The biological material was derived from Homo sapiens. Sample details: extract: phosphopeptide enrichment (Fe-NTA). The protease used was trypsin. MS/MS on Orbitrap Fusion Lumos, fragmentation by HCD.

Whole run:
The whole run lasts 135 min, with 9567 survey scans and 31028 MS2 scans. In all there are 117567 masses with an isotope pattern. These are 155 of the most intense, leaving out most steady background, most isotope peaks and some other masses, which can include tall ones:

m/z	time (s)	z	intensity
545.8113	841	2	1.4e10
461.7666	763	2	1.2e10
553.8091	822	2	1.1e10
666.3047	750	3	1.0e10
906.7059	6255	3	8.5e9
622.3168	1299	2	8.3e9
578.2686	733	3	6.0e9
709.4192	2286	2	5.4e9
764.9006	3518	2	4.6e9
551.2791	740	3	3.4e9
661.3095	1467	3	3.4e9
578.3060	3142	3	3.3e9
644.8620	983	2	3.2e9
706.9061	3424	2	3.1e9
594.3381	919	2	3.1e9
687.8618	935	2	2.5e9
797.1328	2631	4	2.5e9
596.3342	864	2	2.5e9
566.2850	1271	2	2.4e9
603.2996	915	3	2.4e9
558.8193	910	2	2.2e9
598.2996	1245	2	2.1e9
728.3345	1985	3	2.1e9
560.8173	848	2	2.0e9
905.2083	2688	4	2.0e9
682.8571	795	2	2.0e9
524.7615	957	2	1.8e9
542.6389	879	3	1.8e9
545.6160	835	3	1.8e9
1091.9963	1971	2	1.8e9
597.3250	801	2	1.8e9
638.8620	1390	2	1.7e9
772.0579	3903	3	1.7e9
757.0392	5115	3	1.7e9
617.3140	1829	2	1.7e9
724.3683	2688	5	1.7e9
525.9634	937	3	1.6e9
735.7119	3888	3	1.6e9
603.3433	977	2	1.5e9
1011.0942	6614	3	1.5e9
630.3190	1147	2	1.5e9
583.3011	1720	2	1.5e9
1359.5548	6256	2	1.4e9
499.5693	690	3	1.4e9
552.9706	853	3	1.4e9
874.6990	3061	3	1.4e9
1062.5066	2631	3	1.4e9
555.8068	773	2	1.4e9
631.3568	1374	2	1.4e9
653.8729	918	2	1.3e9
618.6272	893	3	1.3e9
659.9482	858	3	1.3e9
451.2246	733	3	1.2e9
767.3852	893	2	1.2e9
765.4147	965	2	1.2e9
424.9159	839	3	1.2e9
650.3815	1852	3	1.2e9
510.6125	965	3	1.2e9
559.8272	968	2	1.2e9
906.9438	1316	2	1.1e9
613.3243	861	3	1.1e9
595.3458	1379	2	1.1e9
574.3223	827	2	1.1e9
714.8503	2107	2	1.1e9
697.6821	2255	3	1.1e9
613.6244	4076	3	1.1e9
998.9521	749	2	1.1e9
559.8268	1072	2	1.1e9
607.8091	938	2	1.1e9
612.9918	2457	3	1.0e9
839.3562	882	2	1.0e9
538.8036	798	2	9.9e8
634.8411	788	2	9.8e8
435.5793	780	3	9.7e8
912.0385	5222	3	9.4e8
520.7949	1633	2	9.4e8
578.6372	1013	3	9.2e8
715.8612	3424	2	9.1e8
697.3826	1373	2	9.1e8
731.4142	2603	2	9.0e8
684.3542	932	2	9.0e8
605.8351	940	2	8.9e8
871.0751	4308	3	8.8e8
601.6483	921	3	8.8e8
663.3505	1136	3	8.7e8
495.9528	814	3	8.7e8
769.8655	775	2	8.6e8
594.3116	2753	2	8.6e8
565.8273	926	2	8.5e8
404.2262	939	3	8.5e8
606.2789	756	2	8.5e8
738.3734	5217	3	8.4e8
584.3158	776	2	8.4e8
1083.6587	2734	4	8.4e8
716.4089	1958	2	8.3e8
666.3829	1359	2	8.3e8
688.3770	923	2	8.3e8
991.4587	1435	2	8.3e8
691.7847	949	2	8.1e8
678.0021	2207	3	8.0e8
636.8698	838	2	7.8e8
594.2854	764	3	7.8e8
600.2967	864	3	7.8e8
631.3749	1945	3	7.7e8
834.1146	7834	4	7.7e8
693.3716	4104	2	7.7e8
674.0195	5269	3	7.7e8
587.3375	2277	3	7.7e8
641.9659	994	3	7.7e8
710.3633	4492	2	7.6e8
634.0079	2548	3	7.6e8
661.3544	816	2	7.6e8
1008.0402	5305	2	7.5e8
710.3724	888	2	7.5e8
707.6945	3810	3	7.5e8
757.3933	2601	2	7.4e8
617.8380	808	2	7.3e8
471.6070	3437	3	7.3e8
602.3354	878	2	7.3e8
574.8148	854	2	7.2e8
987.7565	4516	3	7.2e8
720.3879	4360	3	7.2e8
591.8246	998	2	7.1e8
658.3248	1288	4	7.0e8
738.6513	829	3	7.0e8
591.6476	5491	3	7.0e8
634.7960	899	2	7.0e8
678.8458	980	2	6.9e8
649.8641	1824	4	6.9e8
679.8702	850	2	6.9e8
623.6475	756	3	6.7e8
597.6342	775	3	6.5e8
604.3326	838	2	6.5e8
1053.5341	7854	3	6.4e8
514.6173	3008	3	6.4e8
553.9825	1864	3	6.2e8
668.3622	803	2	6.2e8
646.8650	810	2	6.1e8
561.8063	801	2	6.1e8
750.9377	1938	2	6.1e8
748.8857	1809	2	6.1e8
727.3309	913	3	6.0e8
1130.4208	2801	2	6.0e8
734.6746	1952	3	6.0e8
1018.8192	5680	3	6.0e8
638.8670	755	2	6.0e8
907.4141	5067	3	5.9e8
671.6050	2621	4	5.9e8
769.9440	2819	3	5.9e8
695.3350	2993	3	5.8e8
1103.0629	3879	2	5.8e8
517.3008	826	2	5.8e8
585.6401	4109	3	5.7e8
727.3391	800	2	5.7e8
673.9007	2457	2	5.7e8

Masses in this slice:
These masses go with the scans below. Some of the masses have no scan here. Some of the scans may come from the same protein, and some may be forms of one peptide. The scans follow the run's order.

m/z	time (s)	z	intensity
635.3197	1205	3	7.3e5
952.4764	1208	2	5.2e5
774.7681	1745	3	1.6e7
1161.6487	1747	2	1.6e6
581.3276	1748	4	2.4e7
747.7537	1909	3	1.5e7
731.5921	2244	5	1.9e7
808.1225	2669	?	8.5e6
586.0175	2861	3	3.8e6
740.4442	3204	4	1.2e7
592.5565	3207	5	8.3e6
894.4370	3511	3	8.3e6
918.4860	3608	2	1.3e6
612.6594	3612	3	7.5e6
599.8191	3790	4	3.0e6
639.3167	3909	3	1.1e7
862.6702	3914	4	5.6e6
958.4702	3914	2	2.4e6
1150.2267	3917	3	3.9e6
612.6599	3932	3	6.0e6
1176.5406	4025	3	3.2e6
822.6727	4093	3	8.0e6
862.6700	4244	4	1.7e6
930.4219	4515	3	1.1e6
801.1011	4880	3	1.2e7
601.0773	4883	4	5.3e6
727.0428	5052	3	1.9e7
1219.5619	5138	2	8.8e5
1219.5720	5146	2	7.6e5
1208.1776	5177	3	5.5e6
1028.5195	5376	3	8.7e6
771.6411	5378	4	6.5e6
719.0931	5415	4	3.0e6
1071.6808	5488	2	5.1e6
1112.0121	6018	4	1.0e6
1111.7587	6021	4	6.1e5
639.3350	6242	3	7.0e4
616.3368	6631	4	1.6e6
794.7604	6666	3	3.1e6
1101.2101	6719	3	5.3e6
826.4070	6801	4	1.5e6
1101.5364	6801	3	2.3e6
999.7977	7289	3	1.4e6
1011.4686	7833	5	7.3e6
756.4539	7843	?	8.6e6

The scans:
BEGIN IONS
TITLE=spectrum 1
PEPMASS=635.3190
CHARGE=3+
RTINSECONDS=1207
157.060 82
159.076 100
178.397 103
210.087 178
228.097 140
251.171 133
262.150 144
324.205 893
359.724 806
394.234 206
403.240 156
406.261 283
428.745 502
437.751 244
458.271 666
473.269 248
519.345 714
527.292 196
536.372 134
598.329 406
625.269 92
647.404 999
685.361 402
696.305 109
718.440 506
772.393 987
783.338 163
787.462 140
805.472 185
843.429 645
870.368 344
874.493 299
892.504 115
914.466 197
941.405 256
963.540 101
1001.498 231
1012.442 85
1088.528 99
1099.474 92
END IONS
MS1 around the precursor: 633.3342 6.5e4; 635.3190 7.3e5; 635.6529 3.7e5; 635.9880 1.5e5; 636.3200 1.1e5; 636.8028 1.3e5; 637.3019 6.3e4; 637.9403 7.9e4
Sequence: (+304.21)-TLQASSAASSAS(+79.97)PVSR 99%
From: DNA repair protein XRCC1 (XRCC1, P18887)
Fragment annotation:
262.15 → y2
458.27 → y4
625.27 → y5
696.31 → y6
783.34 → y7
870.37 → y8
941.41 → y9
1012.44 → y10
1099.47 → y11
406.26 → b1
519.35 → b2
647.40 → b3
718.44 → b4
805.47 → b5
892.50 → b6
963.54 → b7
527.29 → y5-H3PO4
598.33 → y6-H3PO4
685.36 → y7-H3PO4
772.39 → y8-H3PO4
843.43 → y9-H3PO4
914.47 → y10-H3PO4
1001.50 → y11-H3PO4
1088.53 → y12-H3PO4
787.46 → b5-H2O
874.49 → b6-H2O
159.08 → internal AS

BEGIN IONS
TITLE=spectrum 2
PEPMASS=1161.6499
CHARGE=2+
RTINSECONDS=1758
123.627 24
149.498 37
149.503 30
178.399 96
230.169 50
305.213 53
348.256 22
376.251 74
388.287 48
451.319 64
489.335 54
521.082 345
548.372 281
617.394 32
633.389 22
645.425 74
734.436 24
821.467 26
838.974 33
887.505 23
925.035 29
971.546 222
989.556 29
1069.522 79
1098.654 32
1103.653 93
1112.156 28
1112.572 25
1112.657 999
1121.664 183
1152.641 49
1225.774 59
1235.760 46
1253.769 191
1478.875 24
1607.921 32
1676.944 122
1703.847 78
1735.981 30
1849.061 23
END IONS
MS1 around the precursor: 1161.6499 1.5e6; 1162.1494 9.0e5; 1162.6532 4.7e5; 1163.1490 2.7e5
Sequence: (+304.21)-AIGSTSK(+304.21)PQES(+79.97)PK(+304.21) 99%
From: DNA repair protein XRCC1 (XRCC1, P18887)
Fragment annotation:
451.32 → y1
548.37 → y2
1069.52 → y6
376.25 → b1
489.34 → b2
633.39 → b4
734.44 → b5
821.47 → b6
1253.77 → b7
1478.88 → b9
1607.92 → b10
617.39 → y3-H3PO4
971.55 → y6-H3PO4
1735.98 → y11-H3PO4
1849.06 → y12-H3PO4
925.04 → y12-H3PO4^2+
1235.76 → b7-H2O
1676.94 → b11-H3PO4
838.97 → b11-H3PO4^2+
887.51 → b12-H3PO4^2+
348.26 → a1
1225.77 → a7
1112.66 → precursor-H3PO4^2+
1152.64 → precursor-H2O^2+
305.21 → whole tag

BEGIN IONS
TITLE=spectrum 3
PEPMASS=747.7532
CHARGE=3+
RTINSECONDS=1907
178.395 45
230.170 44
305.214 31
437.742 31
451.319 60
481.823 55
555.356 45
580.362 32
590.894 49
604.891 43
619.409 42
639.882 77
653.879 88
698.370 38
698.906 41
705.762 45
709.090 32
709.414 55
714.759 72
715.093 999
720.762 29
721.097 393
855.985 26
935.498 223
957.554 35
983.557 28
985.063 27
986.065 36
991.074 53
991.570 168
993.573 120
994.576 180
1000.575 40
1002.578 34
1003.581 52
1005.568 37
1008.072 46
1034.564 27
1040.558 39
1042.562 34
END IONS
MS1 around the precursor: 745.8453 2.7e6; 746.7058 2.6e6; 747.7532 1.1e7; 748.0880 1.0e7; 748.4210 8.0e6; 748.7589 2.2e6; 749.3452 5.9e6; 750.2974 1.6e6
Sequence: (+304.21)-K(+304.21)RS(+79.97)FVPEEEK(+304.21) 99%
From: PHD finger protein 14 (PHF14, O94880)
Fragment annotation:
451.32 → y1
580.36 → y2
935.50 → y5
1034.56 → y6
653.88 → b5^2+
481.82 → b3-H3PO4^2+
555.36 → b4-H3PO4^2+
604.89 → b5-H3PO4^2+
715.09 → precursor-H3PO4^3+
305.21 → whole tag

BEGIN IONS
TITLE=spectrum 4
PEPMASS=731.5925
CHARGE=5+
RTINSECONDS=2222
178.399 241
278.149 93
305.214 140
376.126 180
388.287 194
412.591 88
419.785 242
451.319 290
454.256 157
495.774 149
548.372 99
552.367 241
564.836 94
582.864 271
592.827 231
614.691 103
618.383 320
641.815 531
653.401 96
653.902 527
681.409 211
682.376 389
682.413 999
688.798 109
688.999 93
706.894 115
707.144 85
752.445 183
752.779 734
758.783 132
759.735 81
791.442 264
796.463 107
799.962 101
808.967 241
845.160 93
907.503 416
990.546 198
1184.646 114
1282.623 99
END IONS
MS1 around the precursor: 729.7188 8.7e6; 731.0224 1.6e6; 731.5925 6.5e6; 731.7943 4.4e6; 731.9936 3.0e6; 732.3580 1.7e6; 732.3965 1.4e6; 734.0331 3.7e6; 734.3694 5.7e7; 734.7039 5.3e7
Sequence: (+304.21)-TK(+304.21)PTQAAGPSS(+79.97)PQK(+304.21)PPT(+79.97)PEETK(+304.21) 80% / (+304.21)-TK(+304.21)PTQAAGPS(+79.97)SPQK(+304.21)PPT(+79.97)PEETK(+304.21) 20%
From: DNA repair protein XRCC1 (XRCC1, P18887)
Fragment annotation, assuming the first:
451.32 → y1
552.37 → y2
681.41 → y3
907.50 → y5
454.26 → y5^2+
1282.62 → y8
641.82 → y8^2+
419.79 → b2^2+
582.86 → b5^2+
618.38 → b6^2+
653.90 → b7^2+
682.41 → b8^2+
791.44 → b14^3+
990.55 → y6-H3PO4
495.77 → y6-H3PO4^2+
1184.65 → y8-H3PO4
592.83 → y8-H3PO4^2+
808.97 → b11-H3PO4^2+
376.13 → internal PPT(+79.97)
305.21 → whole tag

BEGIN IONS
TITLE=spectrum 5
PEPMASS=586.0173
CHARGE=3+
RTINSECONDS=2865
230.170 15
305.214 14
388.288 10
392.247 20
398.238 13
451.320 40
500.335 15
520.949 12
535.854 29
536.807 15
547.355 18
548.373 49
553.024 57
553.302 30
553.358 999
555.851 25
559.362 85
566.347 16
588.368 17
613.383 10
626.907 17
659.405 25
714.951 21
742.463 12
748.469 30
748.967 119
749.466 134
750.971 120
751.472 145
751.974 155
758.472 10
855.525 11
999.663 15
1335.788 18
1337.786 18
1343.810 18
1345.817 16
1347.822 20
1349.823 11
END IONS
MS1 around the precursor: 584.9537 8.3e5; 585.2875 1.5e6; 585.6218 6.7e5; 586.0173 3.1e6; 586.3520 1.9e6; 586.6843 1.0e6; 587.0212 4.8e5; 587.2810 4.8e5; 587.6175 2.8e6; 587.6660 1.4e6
Sequence: (+304.21)-TIS(+79.97)APVVRPK(+304.21) 95%
From: Protein Mdm4 (MDM4, O15151)
Fragment annotation:
451.32 → y1
548.37 → y2
999.66 → y6
500.34 → y6^2+
535.85 → y7^2+
626.91 → y9-H3PO4^2+
588.37 → b3-H3PO4
659.41 → b4-H3PO4
855.53 → b6-H3PO4
555.85 → b8-H3PO4^2+
553.36 → precursor-H3PO4^3+
305.21 → whole tag

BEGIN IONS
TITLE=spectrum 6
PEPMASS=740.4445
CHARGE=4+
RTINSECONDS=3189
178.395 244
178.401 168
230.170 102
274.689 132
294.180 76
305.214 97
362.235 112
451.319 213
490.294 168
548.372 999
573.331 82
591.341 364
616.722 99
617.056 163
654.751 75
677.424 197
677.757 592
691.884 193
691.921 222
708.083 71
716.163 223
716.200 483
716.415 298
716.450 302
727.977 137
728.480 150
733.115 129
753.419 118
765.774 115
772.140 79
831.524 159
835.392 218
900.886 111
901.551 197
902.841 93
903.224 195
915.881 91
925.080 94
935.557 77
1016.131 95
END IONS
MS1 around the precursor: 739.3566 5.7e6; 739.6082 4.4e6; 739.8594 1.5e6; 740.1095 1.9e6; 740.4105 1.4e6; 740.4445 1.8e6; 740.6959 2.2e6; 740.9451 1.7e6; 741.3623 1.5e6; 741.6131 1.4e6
Sequence: (+304.21)-K(+304.21)TPSK(+304.21)PPAQLS(+79.97)PSVPK(+304.21) 90%
From: DNA repair protein XRCC1 (XRCC1, P18887)
Fragment annotation:
451.32 → y1
548.37 → y2
274.69 → y2^2+
831.52 → y5
727.98 → b5^2+
616.72 → b9^3+
305.21 → whole tag
617.06 → b9^3+ isotope
728.48 → b5^2+ isotope

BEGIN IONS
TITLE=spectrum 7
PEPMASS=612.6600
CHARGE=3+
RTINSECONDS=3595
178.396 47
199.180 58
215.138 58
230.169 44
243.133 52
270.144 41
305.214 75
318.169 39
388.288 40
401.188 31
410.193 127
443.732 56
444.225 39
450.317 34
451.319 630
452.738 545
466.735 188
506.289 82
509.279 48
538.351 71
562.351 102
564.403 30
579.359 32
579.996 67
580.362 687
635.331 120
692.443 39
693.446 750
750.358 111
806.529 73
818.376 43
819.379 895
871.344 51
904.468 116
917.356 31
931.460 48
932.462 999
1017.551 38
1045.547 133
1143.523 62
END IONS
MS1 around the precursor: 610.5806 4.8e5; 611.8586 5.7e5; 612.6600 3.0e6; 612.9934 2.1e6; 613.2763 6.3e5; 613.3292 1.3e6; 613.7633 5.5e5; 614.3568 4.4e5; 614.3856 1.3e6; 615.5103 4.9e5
Sequence: (+304.21)-SNEDS(+79.97)LILEK(+304.21) 99%
From: PHD finger protein 14 (PHF14, O94880)
Fragment annotation:
451.32 → y1
580.36 → y2
693.45 → y3
806.53 → y4
506.29 → b2
635.33 → b3
750.36 → b4
917.36 → b5
1143.52 → b7
562.35 → y2-H2O
819.38 → b5-H3PO4
932.46 → b6-H3PO4
1045.55 → b7-H3PO4
580.00 → precursor-H3PO4^3+
215.14 → internal LE-CO
243.13 → internal LE
305.21 → whole tag

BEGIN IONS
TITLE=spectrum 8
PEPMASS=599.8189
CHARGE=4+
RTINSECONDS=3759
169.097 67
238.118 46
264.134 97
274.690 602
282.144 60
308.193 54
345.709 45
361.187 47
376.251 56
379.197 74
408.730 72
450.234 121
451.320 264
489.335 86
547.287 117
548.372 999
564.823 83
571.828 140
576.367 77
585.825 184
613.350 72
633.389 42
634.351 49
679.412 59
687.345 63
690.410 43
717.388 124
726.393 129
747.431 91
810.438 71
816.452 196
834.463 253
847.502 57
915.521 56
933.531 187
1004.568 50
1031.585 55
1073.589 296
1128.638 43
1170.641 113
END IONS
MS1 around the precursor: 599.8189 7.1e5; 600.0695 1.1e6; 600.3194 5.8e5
Sequence: (+304.21)-ALSGGGSVAS(+79.97)PPPSPAMPK(+304.21) 99%
From: GRB10-interacting GYF protein 1 (GIGYF1, O75420)
Fragment annotation:
451.32 → y1
548.37 → y2
274.69 → y2^2+
679.41 → y3
847.50 → y5
1031.59 → y7
1128.64 → y8
564.82 → y8^2+
613.35 → y9^2+
376.25 → b1
489.34 → b2
576.37 → b3
633.39 → b4
690.41 → b5
747.43 → b6
834.46 → b7
933.53 → b8
1004.57 → b9
816.45 → b7-H2O
915.52 → b8-H2O
1073.59 → b10-H3PO4
1170.64 → b11-H3PO4
169.10 → internal PA
264.13 → internal PPS-H2O
282.14 → internal PPS
379.20 → internal PPPS
450.23 → internal PPSPA
547.29 → internal PPPSPA

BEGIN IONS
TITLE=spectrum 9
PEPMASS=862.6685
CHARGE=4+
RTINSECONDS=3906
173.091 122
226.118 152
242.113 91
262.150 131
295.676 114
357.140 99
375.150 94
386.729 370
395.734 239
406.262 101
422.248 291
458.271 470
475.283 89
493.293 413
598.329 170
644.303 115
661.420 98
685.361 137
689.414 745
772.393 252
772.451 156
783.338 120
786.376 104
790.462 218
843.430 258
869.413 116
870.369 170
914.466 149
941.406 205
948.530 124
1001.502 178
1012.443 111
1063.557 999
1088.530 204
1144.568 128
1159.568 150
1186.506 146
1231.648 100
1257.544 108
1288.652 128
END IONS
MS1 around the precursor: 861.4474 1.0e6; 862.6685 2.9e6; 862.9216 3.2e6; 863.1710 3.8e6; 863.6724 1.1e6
Relative to scan 1, the neutral mass is about 1543.71 Da heavier. Recurring here: scan 1's b1, y2, y4, y7, y8, y9 and y10.
Sequence: (+304.21)-TSPVTASDPAGPSYAAATLQASSAASSAS(+79.97)PVSR 98%
From: DNA repair protein XRCC1 (XRCC1, P18887)
Fragment annotation:
262.15 → y2
458.27 → y4
783.34 → y7
870.37 → y8
941.41 → y9
1012.44 → y10
1186.51 → y12
1257.54 → y13
406.26 → b1
493.29 → b2
689.41 → b4
790.46 → b5
948.53 → b7
1063.56 → b8
1231.65 → b10
598.33 → y6-H3PO4
685.36 → y7-H3PO4
772.39 → y8-H3PO4
843.43 → y9-H3PO4
914.47 → y10-H3PO4
1001.50 → y11-H3PO4
1088.53 → y12-H3PO4
1159.57 → y13-H3PO4
475.28 → b2-H2O
772.45 → b5-H2O
661.42 → a4
173.09 → internal TA
226.12 → internal PAG
242.11 → internal GPS
375.15 → internal TASD

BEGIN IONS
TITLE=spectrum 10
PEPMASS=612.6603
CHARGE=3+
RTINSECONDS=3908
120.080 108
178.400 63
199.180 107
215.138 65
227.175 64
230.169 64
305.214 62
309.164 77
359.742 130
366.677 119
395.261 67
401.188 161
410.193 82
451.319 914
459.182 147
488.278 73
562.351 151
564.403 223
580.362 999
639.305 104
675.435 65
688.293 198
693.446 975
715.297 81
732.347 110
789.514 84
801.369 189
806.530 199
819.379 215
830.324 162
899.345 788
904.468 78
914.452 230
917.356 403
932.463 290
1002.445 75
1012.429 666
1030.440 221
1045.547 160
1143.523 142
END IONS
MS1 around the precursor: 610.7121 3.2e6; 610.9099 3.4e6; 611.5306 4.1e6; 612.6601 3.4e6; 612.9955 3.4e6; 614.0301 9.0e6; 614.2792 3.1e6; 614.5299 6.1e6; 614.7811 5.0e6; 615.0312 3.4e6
Same precursor as scan 7, but 5 min later. A modification may sit on another residue here, which would move the fragments between the two sites. Recurring here: that scan's b5, b7, y1, y2, y3 and y4.
Sequence: (+304.21)-S(+79.97)NEDSLILEK(+304.21) 99%
From: PHD finger protein 14 (PHF14, O94880)
Fragment annotation:
451.32 → y1
580.36 → y2
693.45 → y3
806.53 → y4
715.30 → b3
830.32 → b4
917.36 → b5
1030.44 → b6
1143.52 → b7
562.35 → y2-H2O
675.44 → y3-H2O
488.28 → b2-H3PO4
732.35 → b4-H3PO4
819.38 → b5-H3PO4
899.35 → b5-H2O
932.46 → b6-H3PO4
1012.43 → b6-H2O
1045.55 → b7-H3PO4
1002.45 → a6
199.18 → internal LI-CO
227.18 → internal LI
305.21 → whole tag

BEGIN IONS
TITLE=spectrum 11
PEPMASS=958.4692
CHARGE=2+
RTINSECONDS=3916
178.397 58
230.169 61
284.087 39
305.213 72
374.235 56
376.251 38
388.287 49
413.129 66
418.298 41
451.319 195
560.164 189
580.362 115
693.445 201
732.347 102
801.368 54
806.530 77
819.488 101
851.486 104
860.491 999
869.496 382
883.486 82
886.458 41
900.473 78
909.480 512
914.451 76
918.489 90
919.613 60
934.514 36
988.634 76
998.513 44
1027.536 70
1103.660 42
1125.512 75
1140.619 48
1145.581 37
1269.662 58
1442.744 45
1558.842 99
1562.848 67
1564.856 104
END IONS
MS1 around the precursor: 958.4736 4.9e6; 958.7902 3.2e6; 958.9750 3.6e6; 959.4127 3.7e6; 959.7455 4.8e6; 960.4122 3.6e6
Relative to scan 10, the neutral mass is about 79.96 Da heavier. Recurring here: that scan's y1, y2, y3 and y4.
Sequence: (+304.21)-S(+79.97)NEDS(+79.97)LILEK(+304.21) 99%
From: PHD finger protein 14 (PHF14, O94880)
Fragment annotation:
451.32 → y1
580.36 → y2
693.45 → y3
806.53 → y4
919.61 → y5
988.63 → y6-H3PO4
1103.66 → y7-H3PO4
732.35 → b4-H3PO4
1125.51 → b7-H3PO4
909.48 → precursor-H3PO4^2+
305.21 → whole tag

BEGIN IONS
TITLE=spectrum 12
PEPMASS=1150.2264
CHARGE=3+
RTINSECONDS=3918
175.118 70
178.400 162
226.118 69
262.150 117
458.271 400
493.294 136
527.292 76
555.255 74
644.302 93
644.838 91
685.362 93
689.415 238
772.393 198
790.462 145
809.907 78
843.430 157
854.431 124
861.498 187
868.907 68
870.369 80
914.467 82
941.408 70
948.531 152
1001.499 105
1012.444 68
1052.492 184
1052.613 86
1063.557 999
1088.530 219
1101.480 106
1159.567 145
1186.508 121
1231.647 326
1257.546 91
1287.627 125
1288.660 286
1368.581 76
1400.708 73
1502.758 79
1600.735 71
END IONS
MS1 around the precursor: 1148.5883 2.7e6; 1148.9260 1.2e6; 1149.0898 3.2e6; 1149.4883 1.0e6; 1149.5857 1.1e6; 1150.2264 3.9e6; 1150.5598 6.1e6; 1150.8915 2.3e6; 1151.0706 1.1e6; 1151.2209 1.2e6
Sequence: (+304.21)-TSPVTASDPAGPSYAAATLQASSAASSAS(+79.97)PVSR at M+1 98%
From: DNA repair protein XRCC1 (XRCC1, P18887)
Fragment annotation:
175.12 → y1
262.15 → y2
458.27 → y4
870.37 → y8
941.41 → y9
1012.44 → y10
1186.51 → y12
1257.55 → y13
493.29 → b2
689.42 → b4
790.46 → b5
861.50 → b6
948.53 → b7
1063.56 → b8
1231.65 → b10
1288.66 → b11
527.29 → y5-H3PO4
685.36 → y7-H3PO4
772.39 → y8-H3PO4
843.43 → y9-H3PO4
914.47 → y10-H3PO4
1001.50 → y11-H3PO4
1088.53 → y12-H3PO4
1159.57 → y13-H3PO4
1287.63 → y14-H3PO4
1368.58 → y14-NH3
1400.71 → y15-H3PO4
226.12 → internal PAG

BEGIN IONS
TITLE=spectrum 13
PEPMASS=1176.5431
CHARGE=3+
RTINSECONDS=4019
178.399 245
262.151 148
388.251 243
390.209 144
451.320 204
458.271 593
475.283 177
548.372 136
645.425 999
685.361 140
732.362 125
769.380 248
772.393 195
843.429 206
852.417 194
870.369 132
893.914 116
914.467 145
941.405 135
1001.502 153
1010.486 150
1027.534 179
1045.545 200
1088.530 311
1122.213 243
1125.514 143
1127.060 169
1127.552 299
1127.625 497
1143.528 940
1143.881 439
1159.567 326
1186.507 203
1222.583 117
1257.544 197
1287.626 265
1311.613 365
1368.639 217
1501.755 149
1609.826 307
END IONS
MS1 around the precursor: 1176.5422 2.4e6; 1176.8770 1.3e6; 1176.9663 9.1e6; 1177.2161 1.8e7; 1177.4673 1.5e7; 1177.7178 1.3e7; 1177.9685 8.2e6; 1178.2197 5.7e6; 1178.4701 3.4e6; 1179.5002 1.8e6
Sequence: (+304.21)-T(+79.97)SPVTASDPAGPSYAAATLQASSAASSAS(+79.97)PVSR 45% / (+304.21)-TS(+79.97)PVTASDPAGPSYAAATLQASSAASSAS(+79.97)PVSR 40% / (+304.21)-T(+79.97)SPVTASDPAGPSYAAATLQASSAASS(+79.97)ASPVSR 5%
From: DNA repair protein XRCC1 (XRCC1, P18887)
Fragment annotation, assuming the first:
262.15 → y2
458.27 → y4
870.37 → y8
941.41 → y9
1186.51 → y12
1257.54 → y13
769.38 → b4
1143.53 → b8
1311.61 → b10
1368.64 → b11
685.36 → y7-H3PO4
772.39 → y8-H3PO4
843.43 → y9-H3PO4
914.47 → y10-H3PO4
1001.50 → y11-H3PO4
1088.53 → y12-H3PO4
1159.57 → y13-H3PO4
1287.63 → y14-H3PO4
1501.76 → y16-H3PO4
475.28 → b2-H3PO4
852.42 → b5-H2O
1010.49 → b7-H2O
1045.55 → b8-H3PO4
1125.51 → b8-H2O
1143.88 → precursor-H3PO4^3+

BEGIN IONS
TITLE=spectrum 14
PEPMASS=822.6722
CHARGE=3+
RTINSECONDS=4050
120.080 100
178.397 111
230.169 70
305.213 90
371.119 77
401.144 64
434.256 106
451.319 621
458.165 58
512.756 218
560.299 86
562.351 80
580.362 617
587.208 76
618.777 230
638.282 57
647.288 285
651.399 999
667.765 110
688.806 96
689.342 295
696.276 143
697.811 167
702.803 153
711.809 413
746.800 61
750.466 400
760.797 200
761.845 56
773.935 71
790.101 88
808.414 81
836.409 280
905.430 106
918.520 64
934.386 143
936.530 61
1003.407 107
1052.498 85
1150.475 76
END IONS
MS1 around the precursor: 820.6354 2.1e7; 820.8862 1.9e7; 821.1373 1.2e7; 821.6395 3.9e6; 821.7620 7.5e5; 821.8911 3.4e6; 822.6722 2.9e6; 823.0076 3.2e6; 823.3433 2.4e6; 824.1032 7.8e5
Sequence: unassigned

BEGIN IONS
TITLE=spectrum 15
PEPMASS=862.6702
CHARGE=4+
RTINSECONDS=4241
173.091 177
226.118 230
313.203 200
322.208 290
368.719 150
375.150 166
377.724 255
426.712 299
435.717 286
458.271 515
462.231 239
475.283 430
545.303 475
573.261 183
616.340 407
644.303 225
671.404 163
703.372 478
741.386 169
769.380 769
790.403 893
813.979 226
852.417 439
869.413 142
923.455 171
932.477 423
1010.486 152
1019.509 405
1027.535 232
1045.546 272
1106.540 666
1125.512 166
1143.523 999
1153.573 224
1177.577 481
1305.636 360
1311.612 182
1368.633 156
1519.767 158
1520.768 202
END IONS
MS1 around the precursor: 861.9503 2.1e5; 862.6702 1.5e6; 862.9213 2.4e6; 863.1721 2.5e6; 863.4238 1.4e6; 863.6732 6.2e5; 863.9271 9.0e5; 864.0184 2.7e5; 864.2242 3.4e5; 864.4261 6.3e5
Sequence: (+304.21)-TS(+79.97)PVTASDPAGPSYAAATLQASSAASSASPVSR 85% / (+304.21)-T(+79.97)SPVTASDPAGPSYAAATLQASSAASSASPVSR 15%
From: DNA repair protein XRCC1 (XRCC1, P18887)
Fragment annotation, assuming the first:
458.27 → y4
545.30 → y5
616.34 → y6
703.37 → y7
790.40 → y8
932.48 → y10
1019.51 → y11
1106.54 → y12
1177.58 → y13
1305.64 → y14
1519.77 → y16
573.26 → b2
769.38 → b4
1143.52 → b8
1311.61 → b10
1368.63 → b11
475.28 → b2-H3PO4
671.40 → b4-H3PO4
852.42 → b5-H2O
923.46 → b6-H2O
1010.49 → b7-H2O
1045.55 → b8-H3PO4
1125.51 → b8-H2O
741.39 → a4
173.09 → internal TA
226.12 → internal PAG
375.15 → internal TASD
1520.77 → y16 isotope

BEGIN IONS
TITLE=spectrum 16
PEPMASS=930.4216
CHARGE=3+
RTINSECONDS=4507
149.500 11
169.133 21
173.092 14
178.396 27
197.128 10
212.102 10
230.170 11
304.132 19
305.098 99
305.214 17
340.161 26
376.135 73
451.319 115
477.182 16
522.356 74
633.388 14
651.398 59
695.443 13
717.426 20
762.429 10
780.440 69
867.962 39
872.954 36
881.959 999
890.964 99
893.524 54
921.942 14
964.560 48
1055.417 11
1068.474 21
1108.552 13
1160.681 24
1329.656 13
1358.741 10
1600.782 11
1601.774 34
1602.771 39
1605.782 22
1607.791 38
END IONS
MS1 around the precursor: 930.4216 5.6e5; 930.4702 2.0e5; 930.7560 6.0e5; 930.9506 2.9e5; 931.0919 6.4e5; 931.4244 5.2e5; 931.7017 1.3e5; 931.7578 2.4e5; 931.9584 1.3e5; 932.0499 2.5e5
Sequence: (+42.01)-MMATPNQTAC(+57.02)NAES(+79.97)PVALEEAK(+304.21) 95%
From: Protein HEXIM2 (HEXIM2, Q96MH2)
Fragment annotation:
451.32 → y1
522.36 → y2
651.40 → y3
780.44 → y4
893.52 → y5
964.56 → y6
1160.68 → y8
305.10 → b2
376.14 → b3
477.18 → b4
633.39 → y3-H2O
762.43 → y4-H2O
1358.74 → y10-H3PO4
304.13 → internal MAT
340.16 → internal PNQ
305.21 → whole tag

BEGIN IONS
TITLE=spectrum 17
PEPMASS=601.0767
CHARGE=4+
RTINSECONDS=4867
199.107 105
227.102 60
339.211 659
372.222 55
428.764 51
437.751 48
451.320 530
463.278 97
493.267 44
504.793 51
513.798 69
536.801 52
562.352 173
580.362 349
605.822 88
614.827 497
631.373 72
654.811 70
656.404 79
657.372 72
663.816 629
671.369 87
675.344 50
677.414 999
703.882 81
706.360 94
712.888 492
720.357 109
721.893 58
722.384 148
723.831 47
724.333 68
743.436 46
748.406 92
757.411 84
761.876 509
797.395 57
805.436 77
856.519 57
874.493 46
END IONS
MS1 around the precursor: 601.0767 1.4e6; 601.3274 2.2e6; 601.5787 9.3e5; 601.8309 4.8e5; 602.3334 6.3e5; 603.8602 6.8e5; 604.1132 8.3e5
Sequence: (+304.21)-LTHSLS(+79.97)TSDITAIPEK(+304.21) 85% / (+304.21)-LTHSLST(+79.97)SDITAIPEK(+304.21) 10%
From: Protein Mdm4 (MDM4, O15151)
Fragment annotation, assuming the first:
451.32 → y1
580.36 → y2
677.41 → y3
339.21 → y3^2+
656.40 → b3
743.44 → b4
372.22 → b4^2+
856.52 → b5
428.76 → b5^2+
663.82 → b9^2+
720.36 → b10^2+
562.35 → y2-H2O
463.28 → b6-H3PO4^2+
513.80 → b7-H3PO4^2+
614.83 → b9-H3PO4^2+
654.81 → b9-H2O^2+
671.37 → b10-H3PO4^2+
721.89 → b11-H3PO4^2+
761.88 → b11-H2O^2+
757.41 → b12-H3PO4^2+
797.40 → b12-H2O^2+
199.11 → internal PE-CO
227.10 → internal PE

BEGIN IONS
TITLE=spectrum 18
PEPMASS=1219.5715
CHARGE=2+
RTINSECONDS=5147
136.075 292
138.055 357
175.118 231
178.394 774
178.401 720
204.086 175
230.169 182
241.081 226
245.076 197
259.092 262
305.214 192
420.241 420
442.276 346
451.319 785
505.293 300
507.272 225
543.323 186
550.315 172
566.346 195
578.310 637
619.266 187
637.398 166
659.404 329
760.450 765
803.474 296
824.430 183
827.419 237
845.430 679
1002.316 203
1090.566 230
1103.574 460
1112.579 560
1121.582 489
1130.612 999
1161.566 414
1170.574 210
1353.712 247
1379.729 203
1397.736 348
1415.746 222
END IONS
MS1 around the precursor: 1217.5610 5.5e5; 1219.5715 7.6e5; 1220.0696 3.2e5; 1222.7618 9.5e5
Sequence: (+304.21)-DSAPST(+79.97)PTS(+79.97)PTEFLTPGLR 50% / (+304.21)-DSAPS(+79.97)TPTS(+79.97)PTEFLTPGLR 30%
From: Sacsin (SACS, Q9NZJ4), if the peptide is right
Fragment annotation, assuming the first:
175.12 → y1
442.28 → y4
543.32 → y5
803.47 → y7
1130.61 → y10
420.24 → b1
507.27 → b2
578.31 → b3
1397.74 → y13-H3PO4
845.43 → b6-H3PO4
550.32 → a3
1170.57 → precursor-H3PO4^2+
305.21 → whole tag

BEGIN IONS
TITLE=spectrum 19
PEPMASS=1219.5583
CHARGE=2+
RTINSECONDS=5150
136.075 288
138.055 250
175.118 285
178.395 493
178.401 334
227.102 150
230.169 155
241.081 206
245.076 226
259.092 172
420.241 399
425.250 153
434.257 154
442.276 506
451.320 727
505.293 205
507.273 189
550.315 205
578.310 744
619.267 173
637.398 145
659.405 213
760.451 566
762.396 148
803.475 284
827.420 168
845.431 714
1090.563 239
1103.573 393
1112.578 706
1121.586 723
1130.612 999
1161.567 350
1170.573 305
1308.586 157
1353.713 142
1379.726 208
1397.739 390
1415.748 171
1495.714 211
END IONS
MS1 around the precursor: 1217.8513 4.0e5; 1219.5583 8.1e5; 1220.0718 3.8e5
Sequence: (+304.21)-DSAPST(+79.97)PTS(+79.97)PTEFLTPGLR 90%
From: Sacsin (SACS, Q9NZJ4)
Fragment annotation:
175.12 → y1
442.28 → y4
803.48 → y7
1130.61 → y10
1495.71 → y13
420.24 → b1
507.27 → b2
578.31 → b3
762.40 → b5
425.25 → y4-NH3
1397.74 → y13-H3PO4
845.43 → b6-H3PO4
550.32 → a3
1170.57 → precursor-H3PO4^2+

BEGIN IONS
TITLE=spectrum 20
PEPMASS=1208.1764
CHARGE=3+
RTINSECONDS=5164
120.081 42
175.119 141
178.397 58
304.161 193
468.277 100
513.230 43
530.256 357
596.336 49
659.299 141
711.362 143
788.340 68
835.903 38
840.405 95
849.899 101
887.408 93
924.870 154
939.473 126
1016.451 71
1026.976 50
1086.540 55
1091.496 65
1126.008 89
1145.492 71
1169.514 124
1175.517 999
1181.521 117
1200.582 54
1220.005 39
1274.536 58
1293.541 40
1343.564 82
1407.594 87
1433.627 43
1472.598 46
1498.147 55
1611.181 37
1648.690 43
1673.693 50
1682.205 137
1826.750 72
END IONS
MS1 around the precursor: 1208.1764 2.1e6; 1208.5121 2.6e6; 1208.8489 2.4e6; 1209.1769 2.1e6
Sequence: none found

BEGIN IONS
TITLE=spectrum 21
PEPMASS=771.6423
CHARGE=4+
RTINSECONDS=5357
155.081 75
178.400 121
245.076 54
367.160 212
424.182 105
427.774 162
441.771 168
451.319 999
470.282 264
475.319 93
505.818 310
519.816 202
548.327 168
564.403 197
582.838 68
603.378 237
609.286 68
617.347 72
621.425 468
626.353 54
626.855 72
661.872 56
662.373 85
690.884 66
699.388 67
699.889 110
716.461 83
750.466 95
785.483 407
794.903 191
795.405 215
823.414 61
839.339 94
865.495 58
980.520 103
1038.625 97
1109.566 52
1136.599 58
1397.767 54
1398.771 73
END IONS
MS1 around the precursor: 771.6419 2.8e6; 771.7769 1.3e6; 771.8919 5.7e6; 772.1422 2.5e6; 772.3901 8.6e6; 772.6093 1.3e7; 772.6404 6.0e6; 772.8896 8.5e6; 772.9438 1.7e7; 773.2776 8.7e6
Sequence: (+304.21)-GIQLS(+79.97)PGVGSSAGPPGDLEDDEGLK(+304.21) 99%
From: GRB10-interacting GYF protein 1 (GIGYF1, O75420)
Fragment annotation:
451.32 → y1
564.40 → y2
621.43 → y3
750.47 → y4
865.50 → y5
1109.57 → y7
794.90 → y12^2+
823.41 → y13^2+
475.32 → b2
603.38 → b3
716.46 → b4
980.52 → b6
1136.60 → b8
785.48 → b5-H3PO4
1038.63 → b8-H3PO4
1397.77 → b13-H3PO4
155.08 → internal PG
245.08 → internal ED
367.16 → internal PPGD
609.29 → internal PPGDLE
795.41 → y12^2+ isotope
1398.77 → b13-H3PO4 isotope

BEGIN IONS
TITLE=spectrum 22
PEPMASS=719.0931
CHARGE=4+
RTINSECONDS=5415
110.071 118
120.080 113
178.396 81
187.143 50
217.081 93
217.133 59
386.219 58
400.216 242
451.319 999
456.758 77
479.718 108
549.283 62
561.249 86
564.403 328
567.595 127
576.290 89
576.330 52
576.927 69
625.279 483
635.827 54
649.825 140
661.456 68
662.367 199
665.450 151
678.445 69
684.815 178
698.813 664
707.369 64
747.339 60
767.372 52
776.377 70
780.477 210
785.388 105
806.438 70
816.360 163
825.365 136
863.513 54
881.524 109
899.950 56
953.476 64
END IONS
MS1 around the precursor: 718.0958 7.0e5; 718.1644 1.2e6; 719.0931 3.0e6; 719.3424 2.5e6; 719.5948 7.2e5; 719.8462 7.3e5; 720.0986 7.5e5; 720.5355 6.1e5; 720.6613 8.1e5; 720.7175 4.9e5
Sequence: (+304.21)-AAEMVPDLPS(+79.97)PPMEAPAPASNPSGR 60% / (+304.21)-ESRENGGT(+79.97)EPDASAPAEPGWK(+304.21) 10%
From: TOM1-like protein 2 (TOM1L2, Q6ZVM7), if the peptide is right
Fragment annotation, assuming the first:
785.39 → y8
953.48 → y10
625.28 → y24^4+
576.33 → b3
707.37 → b4
806.44 → b5
767.37 → y8-H2O

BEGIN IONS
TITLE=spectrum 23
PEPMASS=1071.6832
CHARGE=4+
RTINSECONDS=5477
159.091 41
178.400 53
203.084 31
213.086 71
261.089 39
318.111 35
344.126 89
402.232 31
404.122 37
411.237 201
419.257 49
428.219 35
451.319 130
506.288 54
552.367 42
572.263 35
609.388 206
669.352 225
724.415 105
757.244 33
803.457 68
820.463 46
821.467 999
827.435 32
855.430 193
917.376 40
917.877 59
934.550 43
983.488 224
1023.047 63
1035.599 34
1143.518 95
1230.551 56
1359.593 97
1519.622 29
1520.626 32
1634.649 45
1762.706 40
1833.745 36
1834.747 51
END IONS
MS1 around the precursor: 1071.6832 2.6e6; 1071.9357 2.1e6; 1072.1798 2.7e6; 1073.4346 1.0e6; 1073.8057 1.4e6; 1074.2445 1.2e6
Sequence: (+304.21)-NSYWQC(+57.02)SEC(+57.02)DQAGS(+79.97)S(+79.97)DMEADMAMETLPDGTK(+304.21) at M+1 95%
From: PHD finger protein 14 (PHF14, O94880)
Fragment annotation:
451.32 → y1
552.37 → y2
609.39 → y3
724.42 → y4
821.47 → y5
411.24 → y5^2+
934.55 → y6
1035.60 → y7
419.26 → b1
506.29 → b2
669.35 → b3
855.43 → b4
983.49 → b5
1143.52 → b6
1230.55 → b7
1359.59 → b8
1519.62 → b9
1634.65 → b10
1762.71 → b11
1833.75 → b12
803.46 → y5-H2O
402.23 → y5-H2O^2+
827.44 → a4
203.08 → internal MA
213.09 → internal PD
261.09 → internal ME
318.11 → internal ADM
404.12 → internal C(+57.02)DQ
159.09 → imm(W)
1520.63 → b9 isotope
1834.75 → b12 isotope

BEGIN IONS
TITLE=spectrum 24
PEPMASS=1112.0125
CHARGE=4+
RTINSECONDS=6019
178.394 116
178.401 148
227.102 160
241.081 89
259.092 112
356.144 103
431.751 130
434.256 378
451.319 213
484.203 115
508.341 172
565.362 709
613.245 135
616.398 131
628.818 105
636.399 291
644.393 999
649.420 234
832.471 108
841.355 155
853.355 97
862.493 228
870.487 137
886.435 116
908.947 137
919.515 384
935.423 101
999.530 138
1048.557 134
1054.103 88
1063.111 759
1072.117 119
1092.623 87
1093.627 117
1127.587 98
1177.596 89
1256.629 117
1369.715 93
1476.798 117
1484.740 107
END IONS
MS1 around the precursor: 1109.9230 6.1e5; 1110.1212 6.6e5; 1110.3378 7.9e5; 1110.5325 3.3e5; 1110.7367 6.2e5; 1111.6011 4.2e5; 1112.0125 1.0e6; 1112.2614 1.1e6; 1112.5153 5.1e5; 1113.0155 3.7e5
Sequence: (+304.21)-EPIPEEQELDFQGLEEEEEPS(+79.97)EGLEEEGPEAGGK(+304.21) at M+1 99%
From: GRB10-interacting GYF protein 1 (GIGYF1, O75420)
Fragment annotation:
451.32 → y1
508.34 → y2
565.36 → y3
636.40 → y4
862.49 → y6
431.75 → y6^2+
919.52 → y7
1048.56 → y8
1177.60 → y9
935.42 → y15^2+
434.26 → b1
644.39 → b3
870.49 → b5
999.53 → b6
1127.59 → b7
1256.63 → b8
1369.72 → b9
1484.74 → b10
886.44 → y15-H3PO4^2+
616.40 → a3
227.10 → internal PE
241.08 → internal EE-H2O
259.09 → internal EE
356.14 → internal PEE
484.20 → internal PEEQ
613.25 → internal PEEQE

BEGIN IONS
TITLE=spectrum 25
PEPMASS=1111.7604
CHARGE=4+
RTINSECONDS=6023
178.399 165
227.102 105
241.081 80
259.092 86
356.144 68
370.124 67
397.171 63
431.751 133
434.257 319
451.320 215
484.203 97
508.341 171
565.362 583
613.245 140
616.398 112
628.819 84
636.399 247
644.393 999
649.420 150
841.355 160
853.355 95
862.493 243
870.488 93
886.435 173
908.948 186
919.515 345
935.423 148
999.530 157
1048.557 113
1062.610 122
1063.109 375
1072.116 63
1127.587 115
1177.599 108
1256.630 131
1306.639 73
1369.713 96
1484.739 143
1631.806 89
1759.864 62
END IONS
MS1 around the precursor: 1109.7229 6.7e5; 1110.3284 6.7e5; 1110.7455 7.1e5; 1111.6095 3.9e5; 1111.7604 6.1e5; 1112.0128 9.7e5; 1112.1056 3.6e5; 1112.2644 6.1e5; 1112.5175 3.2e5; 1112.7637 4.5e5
Sequence: (+304.21)-EPIPEEQELDFQGLEEEEEPS(+79.97)EGLEEEGPEAGGK(+304.21) 99%
From: GRB10-interacting GYF protein 1 (GIGYF1, O75420)
Fragment annotation:
451.32 → y1
508.34 → y2
565.36 → y3
636.40 → y4
862.49 → y6
431.75 → y6^2+
919.52 → y7
1048.56 → y8
1177.60 → y9
1306.64 → y10
935.42 → y15^2+
434.26 → b1
644.39 → b3
870.49 → b5
999.53 → b6
1127.59 → b7
1256.63 → b8
1369.71 → b9
1484.74 → b10
1631.81 → b11
1759.86 → b12
886.44 → y15-H3PO4^2+
616.40 → a3
227.10 → internal PE
241.08 → internal EE-H2O
259.09 → internal EE
356.14 → internal PEE
484.20 → internal PEEQ
613.25 → internal PEEQE

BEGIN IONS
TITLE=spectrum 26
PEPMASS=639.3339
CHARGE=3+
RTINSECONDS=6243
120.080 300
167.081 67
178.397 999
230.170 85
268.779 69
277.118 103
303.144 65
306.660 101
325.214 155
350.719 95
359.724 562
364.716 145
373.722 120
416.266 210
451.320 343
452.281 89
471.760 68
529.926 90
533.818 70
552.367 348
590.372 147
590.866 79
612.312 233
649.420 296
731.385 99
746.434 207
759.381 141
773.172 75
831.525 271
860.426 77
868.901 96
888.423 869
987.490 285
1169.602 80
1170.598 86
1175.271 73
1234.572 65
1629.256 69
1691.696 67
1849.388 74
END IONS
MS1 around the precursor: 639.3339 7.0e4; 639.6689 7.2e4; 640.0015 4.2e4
Sequence: (+304.21)-FC(+57.02)FEVLS(+79.97)PTK(+304.21) 99%
From: Arf-GAP with coiled-coil, ANK repeat and PH domain-containing protein 3 (ACAP3, Q96P50)
Fragment annotation:
451.32 → y1
552.37 → y2
649.42 → y3
325.21 → y3^2+
452.28 → b1
612.31 → b2
759.38 → b3
888.42 → b4
987.49 → b5
359.72 → y4-H3PO4^2+
831.53 → y5-H3PO4
416.27 → y5-H3PO4^2+
1169.60 → b7-H3PO4
731.39 → a3
860.43 → a4
277.12 → internal FE
120.08 → imm(F)
1170.60 → b7-H3PO4 isotope

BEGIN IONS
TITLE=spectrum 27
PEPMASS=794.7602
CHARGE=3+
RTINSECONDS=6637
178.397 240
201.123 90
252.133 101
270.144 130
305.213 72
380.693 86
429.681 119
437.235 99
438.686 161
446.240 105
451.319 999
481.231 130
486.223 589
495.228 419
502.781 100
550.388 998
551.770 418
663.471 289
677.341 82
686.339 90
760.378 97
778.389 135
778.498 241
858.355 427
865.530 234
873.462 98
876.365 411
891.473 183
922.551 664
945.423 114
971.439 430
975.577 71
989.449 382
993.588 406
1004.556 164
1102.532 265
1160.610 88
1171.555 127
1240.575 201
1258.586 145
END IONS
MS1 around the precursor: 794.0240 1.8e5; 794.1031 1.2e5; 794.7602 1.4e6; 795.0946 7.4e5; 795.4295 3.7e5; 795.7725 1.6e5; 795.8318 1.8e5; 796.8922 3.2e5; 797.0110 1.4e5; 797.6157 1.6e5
Sequence: (+304.21)-SSS(+79.97)ETILSSLAGSDIVK(+304.21) 40% / (+304.21)-SS(+79.97)SETILSSLAGSDIVK(+304.21) 30% / (+304.21)-S(+79.97)SSETILSSLAGSDIVK(+304.21) 30%
From: Cerebellar degeneration-related protein 2 (CDR2, Q01850)
Fragment annotation, assuming the first:
451.32 → y1
550.39 → y2
663.47 → y3
778.50 → y4
865.53 → y5
922.55 → y6
993.59 → y7
876.37 → b5
989.45 → b6
1102.53 → b7
975.58 → y7-H2O
677.34 → b4-H3PO4
778.39 → b5-H3PO4
858.36 → b5-H2O
891.47 → b6-H3PO4
971.44 → b6-H2O
1004.56 → b7-H3PO4
1171.56 → b8-H2O
1258.59 → b9-H2O
201.12 → internal LS
305.21 → whole tag

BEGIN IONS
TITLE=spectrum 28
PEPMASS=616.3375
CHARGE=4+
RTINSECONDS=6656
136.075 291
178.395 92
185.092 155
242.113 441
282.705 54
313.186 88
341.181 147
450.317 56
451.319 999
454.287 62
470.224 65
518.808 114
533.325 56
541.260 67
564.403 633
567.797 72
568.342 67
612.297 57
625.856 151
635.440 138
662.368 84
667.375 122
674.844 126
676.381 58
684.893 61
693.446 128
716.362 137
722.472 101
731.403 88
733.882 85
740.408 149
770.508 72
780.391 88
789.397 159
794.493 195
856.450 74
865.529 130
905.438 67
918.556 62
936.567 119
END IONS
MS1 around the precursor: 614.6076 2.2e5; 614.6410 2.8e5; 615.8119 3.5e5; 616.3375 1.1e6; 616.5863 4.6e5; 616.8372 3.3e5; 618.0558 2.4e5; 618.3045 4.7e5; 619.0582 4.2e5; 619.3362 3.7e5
Sequence: (+304.21)-GIS(+79.97)LLHEVDTQYSALK(+304.21) 99%
From: Cerebellar degeneration-related protein 2 (CDR2, Q01850)
Fragment annotation:
451.32 → y1
564.40 → y2
282.71 → y2^2+
635.44 → y3
722.47 → y4
567.80 → b7^2+
674.84 → b9^2+
789.40 → b11^2+
770.51 → b5-H3PO4
454.29 → b6-H3PO4^2+
518.81 → b7-H3PO4^2+
568.34 → b8-H3PO4^2+
625.86 → b9-H3PO4^2+
676.38 → b10-H3PO4^2+
716.36 → b10-H2O^2+
740.41 → b11-H3PO4^2+
780.39 → b11-H2O^2+
905.44 → b13-H2O^2+
136.08 → imm(Y)

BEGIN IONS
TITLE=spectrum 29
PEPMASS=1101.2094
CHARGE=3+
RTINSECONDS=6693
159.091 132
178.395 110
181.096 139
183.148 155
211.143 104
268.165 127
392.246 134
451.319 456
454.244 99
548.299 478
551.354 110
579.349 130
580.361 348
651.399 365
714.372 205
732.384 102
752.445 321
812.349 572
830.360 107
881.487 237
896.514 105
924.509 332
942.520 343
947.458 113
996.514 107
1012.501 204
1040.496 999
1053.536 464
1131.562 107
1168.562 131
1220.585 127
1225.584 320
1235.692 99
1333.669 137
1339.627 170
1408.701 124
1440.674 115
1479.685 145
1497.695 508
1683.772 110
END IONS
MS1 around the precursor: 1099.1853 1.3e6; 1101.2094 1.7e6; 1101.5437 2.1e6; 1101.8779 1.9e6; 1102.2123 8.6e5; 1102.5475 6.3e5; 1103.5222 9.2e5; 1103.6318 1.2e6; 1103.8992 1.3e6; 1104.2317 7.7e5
Sequence: (+304.21)-SSS(+79.97)PSPLPTLGPLWGTNGDGDETAEK(+304.21) 80% / (+304.21)-SS(+79.97)SPSPLPTLGPLWGTNGDGDETAEK(+304.21) 15%
From: GRB10-interacting GYF protein 1 (GIGYF1, O75420)
Fragment annotation, assuming the first:
451.32 → y1
580.36 → y2
651.40 → y3
752.45 → y4
881.49 → y5
996.51 → y6
1053.54 → y7
1168.56 → y8
1225.58 → y9
1339.63 → y10
1440.67 → y11
1497.70 → y12
1683.77 → y13
947.46 → y15^2+
1131.56 → y19^2+
392.25 → b1
830.36 → b5
1040.50 → b7
1408.70 → b11
1479.69 → y12-H2O
548.30 → b3-H3PO4
732.38 → b5-H3PO4
812.35 → b5-H2O
942.52 → b7-H3PO4
1220.59 → b9-H2O
1333.67 → b10-H2O
1012.50 → a7
183.15 → internal PL-CO
211.14 → internal PL
268.17 → internal LGP
454.24 → internal GPLW
579.35 → internal PLPTLG
159.09 → imm(W)

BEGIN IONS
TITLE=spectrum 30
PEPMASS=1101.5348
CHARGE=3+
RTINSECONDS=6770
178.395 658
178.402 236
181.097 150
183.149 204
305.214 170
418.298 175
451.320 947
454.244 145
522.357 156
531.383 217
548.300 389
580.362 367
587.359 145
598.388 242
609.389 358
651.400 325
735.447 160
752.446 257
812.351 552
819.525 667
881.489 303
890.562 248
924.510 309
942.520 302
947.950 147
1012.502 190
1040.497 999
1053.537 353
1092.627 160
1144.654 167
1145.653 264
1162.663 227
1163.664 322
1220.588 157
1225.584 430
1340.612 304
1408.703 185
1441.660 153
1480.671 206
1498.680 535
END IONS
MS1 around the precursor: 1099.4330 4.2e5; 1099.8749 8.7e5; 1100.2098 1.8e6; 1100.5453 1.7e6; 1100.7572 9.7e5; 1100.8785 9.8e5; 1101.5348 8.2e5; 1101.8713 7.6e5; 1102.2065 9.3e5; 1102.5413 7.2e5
Sequence: (+304.21)-SS(+79.97)SPSPLPTLGPLWGTN(+0.98)GDGDETAEK(+304.21) 90%
From: GRB10-interacting GYF protein 1 (GIGYF1, O75420)
Fragment annotation:
451.32 → y1
580.36 → y2
651.40 → y3
752.45 → y4
881.49 → y5
1053.54 → y7
1225.58 → y9
1340.61 → y10
1441.66 → y11
1498.68 → y12
947.95 → y15^2+
1040.50 → b7
1408.70 → b11
1480.67 → y12-H2O
548.30 → b3-H3PO4
812.35 → b5-H2O
942.52 → b7-H3PO4
1220.59 → b9-H2O
1012.50 → a7
454.24 → internal GPLW
305.21 → whole tag

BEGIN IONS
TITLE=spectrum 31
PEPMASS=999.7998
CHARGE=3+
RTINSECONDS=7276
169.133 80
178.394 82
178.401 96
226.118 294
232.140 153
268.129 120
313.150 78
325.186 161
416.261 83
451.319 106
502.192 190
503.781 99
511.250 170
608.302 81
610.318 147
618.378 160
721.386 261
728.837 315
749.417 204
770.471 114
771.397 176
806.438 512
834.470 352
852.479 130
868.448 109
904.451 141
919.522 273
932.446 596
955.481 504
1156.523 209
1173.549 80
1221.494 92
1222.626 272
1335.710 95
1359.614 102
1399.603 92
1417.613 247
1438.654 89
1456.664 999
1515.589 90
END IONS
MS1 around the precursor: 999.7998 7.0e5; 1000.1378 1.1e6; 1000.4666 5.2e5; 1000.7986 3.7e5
Sequence: (+304.21)-AELMGISTDIFPVDNS(+79.97)DTSSSVDGR 30% / (+304.21)-AELMGISTDIFPVDNSDTS(+79.97)SSVDGR 20% / (+304.21)-AELMGISTDIFPVDNSDTSSS(+79.97)VDGR 15% / (+304.21)-AELMGISTDIFPVDNSDTSS(+79.97)SVDGR 10%
From: PHD finger protein 14 (PHF14, O94880), if the peptide is right
Fragment annotation, assuming the first:
232.14 → y2
1515.59 → y14
618.38 → b3
749.42 → b4
806.44 → b5
919.52 → b6
1222.63 → b9
1335.71 → b10
1221.49 → y12-H3PO4
1417.61 → y14-H3PO4

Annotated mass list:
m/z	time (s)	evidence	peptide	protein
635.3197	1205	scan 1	(+304.21)-TLQASSAASSAS(+79.97)PVSR	XRCC1
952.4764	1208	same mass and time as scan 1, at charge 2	(+304.21)-TLQASSAASSAS(+79.97)PVSR	XRCC1
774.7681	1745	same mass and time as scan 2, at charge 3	(+304.21)-AIGSTSK(+304.21)PQES(+79.97)PK(+304.21)	XRCC1
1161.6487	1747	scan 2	(+304.21)-AIGSTSK(+304.21)PQES(+79.97)PK(+304.21)	XRCC1
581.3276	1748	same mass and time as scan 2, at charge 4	(+304.21)-AIGSTSK(+304.21)PQES(+79.97)PK(+304.21)	XRCC1
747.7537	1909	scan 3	(+304.21)-K(+304.21)RS(+79.97)FVPEEEK(+304.21)	PHF14
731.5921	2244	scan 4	(+304.21)-TK(+304.21)PTQAAGPSS(+79.97)PQK(+304.21)PPT(+79.97)PEETK(+304.21) (site uncertain)	XRCC1
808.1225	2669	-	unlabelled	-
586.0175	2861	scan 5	(+304.21)-TIS(+79.97)APVVRPK(+304.21)	MDM4
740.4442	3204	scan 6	(+304.21)-K(+304.21)TPSK(+304.21)PPAQLS(+79.97)PSVPK(+304.21)	XRCC1
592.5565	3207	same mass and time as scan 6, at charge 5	(+304.21)-K(+304.21)TPSK(+304.21)PPAQLS(+79.97)PSVPK(+304.21)	XRCC1
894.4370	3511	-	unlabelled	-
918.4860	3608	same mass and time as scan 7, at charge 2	(+304.21)-SNEDS(+79.97)LILEK(+304.21)	PHF14
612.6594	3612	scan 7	(+304.21)-SNEDS(+79.97)LILEK(+304.21)	PHF14
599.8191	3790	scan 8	(+304.21)-ALSGGGSVAS(+79.97)PPPSPAMPK(+304.21)	GIGYF1
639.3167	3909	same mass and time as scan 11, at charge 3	(+304.21)-S(+79.97)NEDS(+79.97)LILEK(+304.21)	PHF14
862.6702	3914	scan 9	(+304.21)-TSPVTASDPAGPSYAAATLQASSAASSAS(+79.97)PVSR	XRCC1
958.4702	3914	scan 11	(+304.21)-S(+79.97)NEDS(+79.97)LILEK(+304.21)	PHF14
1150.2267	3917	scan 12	(+304.21)-TSPVTASDPAGPSYAAATLQASSAASSAS(+79.97)PVSR at M+1	XRCC1
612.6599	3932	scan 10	(+304.21)-S(+79.97)NEDSLILEK(+304.21)	PHF14
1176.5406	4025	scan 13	(+304.21)-T(+79.97)SPVTASDPAGPSYAAATLQASSAASSAS(+79.97)PVSR (site uncertain)	XRCC1
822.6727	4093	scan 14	unlabelled	-
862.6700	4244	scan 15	(+304.21)-TS(+79.97)PVTASDPAGPSYAAATLQASSAASSASPVSR (site uncertain)	XRCC1
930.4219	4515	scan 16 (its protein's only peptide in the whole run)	(+42.01)-MMATPNQTAC(+57.02)NAES(+79.97)PVALEEAK(+304.21)	HEXIM2 (rests on one peptide)
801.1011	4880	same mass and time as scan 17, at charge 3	(+304.21)-LTHSLS(+79.97)TSDITAIPEK(+304.21) (site uncertain)	MDM4
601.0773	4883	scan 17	(+304.21)-LTHSLS(+79.97)TSDITAIPEK(+304.21) (site uncertain)	MDM4
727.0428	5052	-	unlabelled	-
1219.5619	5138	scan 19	(+304.21)-DSAPST(+79.97)PTS(+79.97)PTEFLTPGLR	SACS
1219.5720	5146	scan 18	(+304.21)-DSAPST(+79.97)PTS(+79.97)PTEFLTPGLR (uncertain)	SACS, if the peptide is right
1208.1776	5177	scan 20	unlabelled	-
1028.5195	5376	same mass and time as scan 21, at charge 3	(+304.21)-GIQLS(+79.97)PGVGSSAGPPGDLEDDEGLK(+304.21)	GIGYF1
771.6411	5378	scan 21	(+304.21)-GIQLS(+79.97)PGVGSSAGPPGDLEDDEGLK(+304.21)	GIGYF1
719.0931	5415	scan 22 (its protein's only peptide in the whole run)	(+304.21)-AAEMVPDLPS(+79.97)PPMEAPAPASNPSGR (uncertain)	TOM1L2, if the peptide is right (rests on one peptide)
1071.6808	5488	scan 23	(+304.21)-NSYWQC(+57.02)SEC(+57.02)DQAGS(+79.97)S(+79.97)DMEADMAMETLPDGTK(+304.21) at M+1	PHF14
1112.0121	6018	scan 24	(+304.21)-EPIPEEQELDFQGLEEEEEPS(+79.97)EGLEEEGPEAGGK(+304.21) at M+1	GIGYF1
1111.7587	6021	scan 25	(+304.21)-EPIPEEQELDFQGLEEEEEPS(+79.97)EGLEEEGPEAGGK(+304.21)	GIGYF1
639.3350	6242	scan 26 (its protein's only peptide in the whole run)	(+304.21)-FC(+57.02)FEVLS(+79.97)PTK(+304.21)	ACAP3 (rests on one peptide)
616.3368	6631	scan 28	(+304.21)-GIS(+79.97)LLHEVDTQYSALK(+304.21)	CDR2
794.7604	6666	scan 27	(+304.21)-SSS(+79.97)ETILSSLAGSDIVK(+304.21) (site uncertain)	CDR2
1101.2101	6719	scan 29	(+304.21)-SSS(+79.97)PSPLPTLGPLWGTNGDGDETAEK(+304.21) (site uncertain)	GIGYF1
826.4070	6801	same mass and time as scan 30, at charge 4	(+304.21)-SS(+79.97)SPSPLPTLGPLWGTN(+0.98)GDGDETAEK(+304.21)	GIGYF1
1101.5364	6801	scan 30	(+304.21)-SS(+79.97)SPSPLPTLGPLWGTN(+0.98)GDGDETAEK(+304.21)	GIGYF1
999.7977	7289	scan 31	(+304.21)-AELMGISTDIFPVDNS(+79.97)DTSSSVDGR (only a guess)	PHF14, if the peptide is right
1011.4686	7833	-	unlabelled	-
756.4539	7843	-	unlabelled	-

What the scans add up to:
- Scans 1, 2, 4, 6, 9, 12, 13 and 15: 5 peptides of DNA repair protein XRCC1 (XRCC1, P18887). These scans cover residues 198-243, 256-271 and 437-458 of its 633 residues.
- Scans 3, 7, 10, 11 and 23: 3 peptides of PHD finger protein 14 (PHF14, O94880). These scans cover residues 298-307, 768-798 and 833-842 of its 948 residues. Scan 31 may belong here too.
- Scans 5 and 17: 2 peptides of Protein Mdm4 (MDM4, O15151). These scans cover residues 337-352 and 365-374 of its 490 residues.
- Scans 8, 21, 24, 25, 29 and 30: 4 peptides of GRB10-interacting GYF protein 1 (GIGYF1, O75420). These scans cover residues 15-33, 321-354, 366-391 and 402-426 of its 1035 residues.
- Scans 27 and 28: 2 peptides of Cerebellar degeneration-related protein 2 (CDR2, Q01850). These scans cover residues 309-325 and 342-357 of its 454 residues.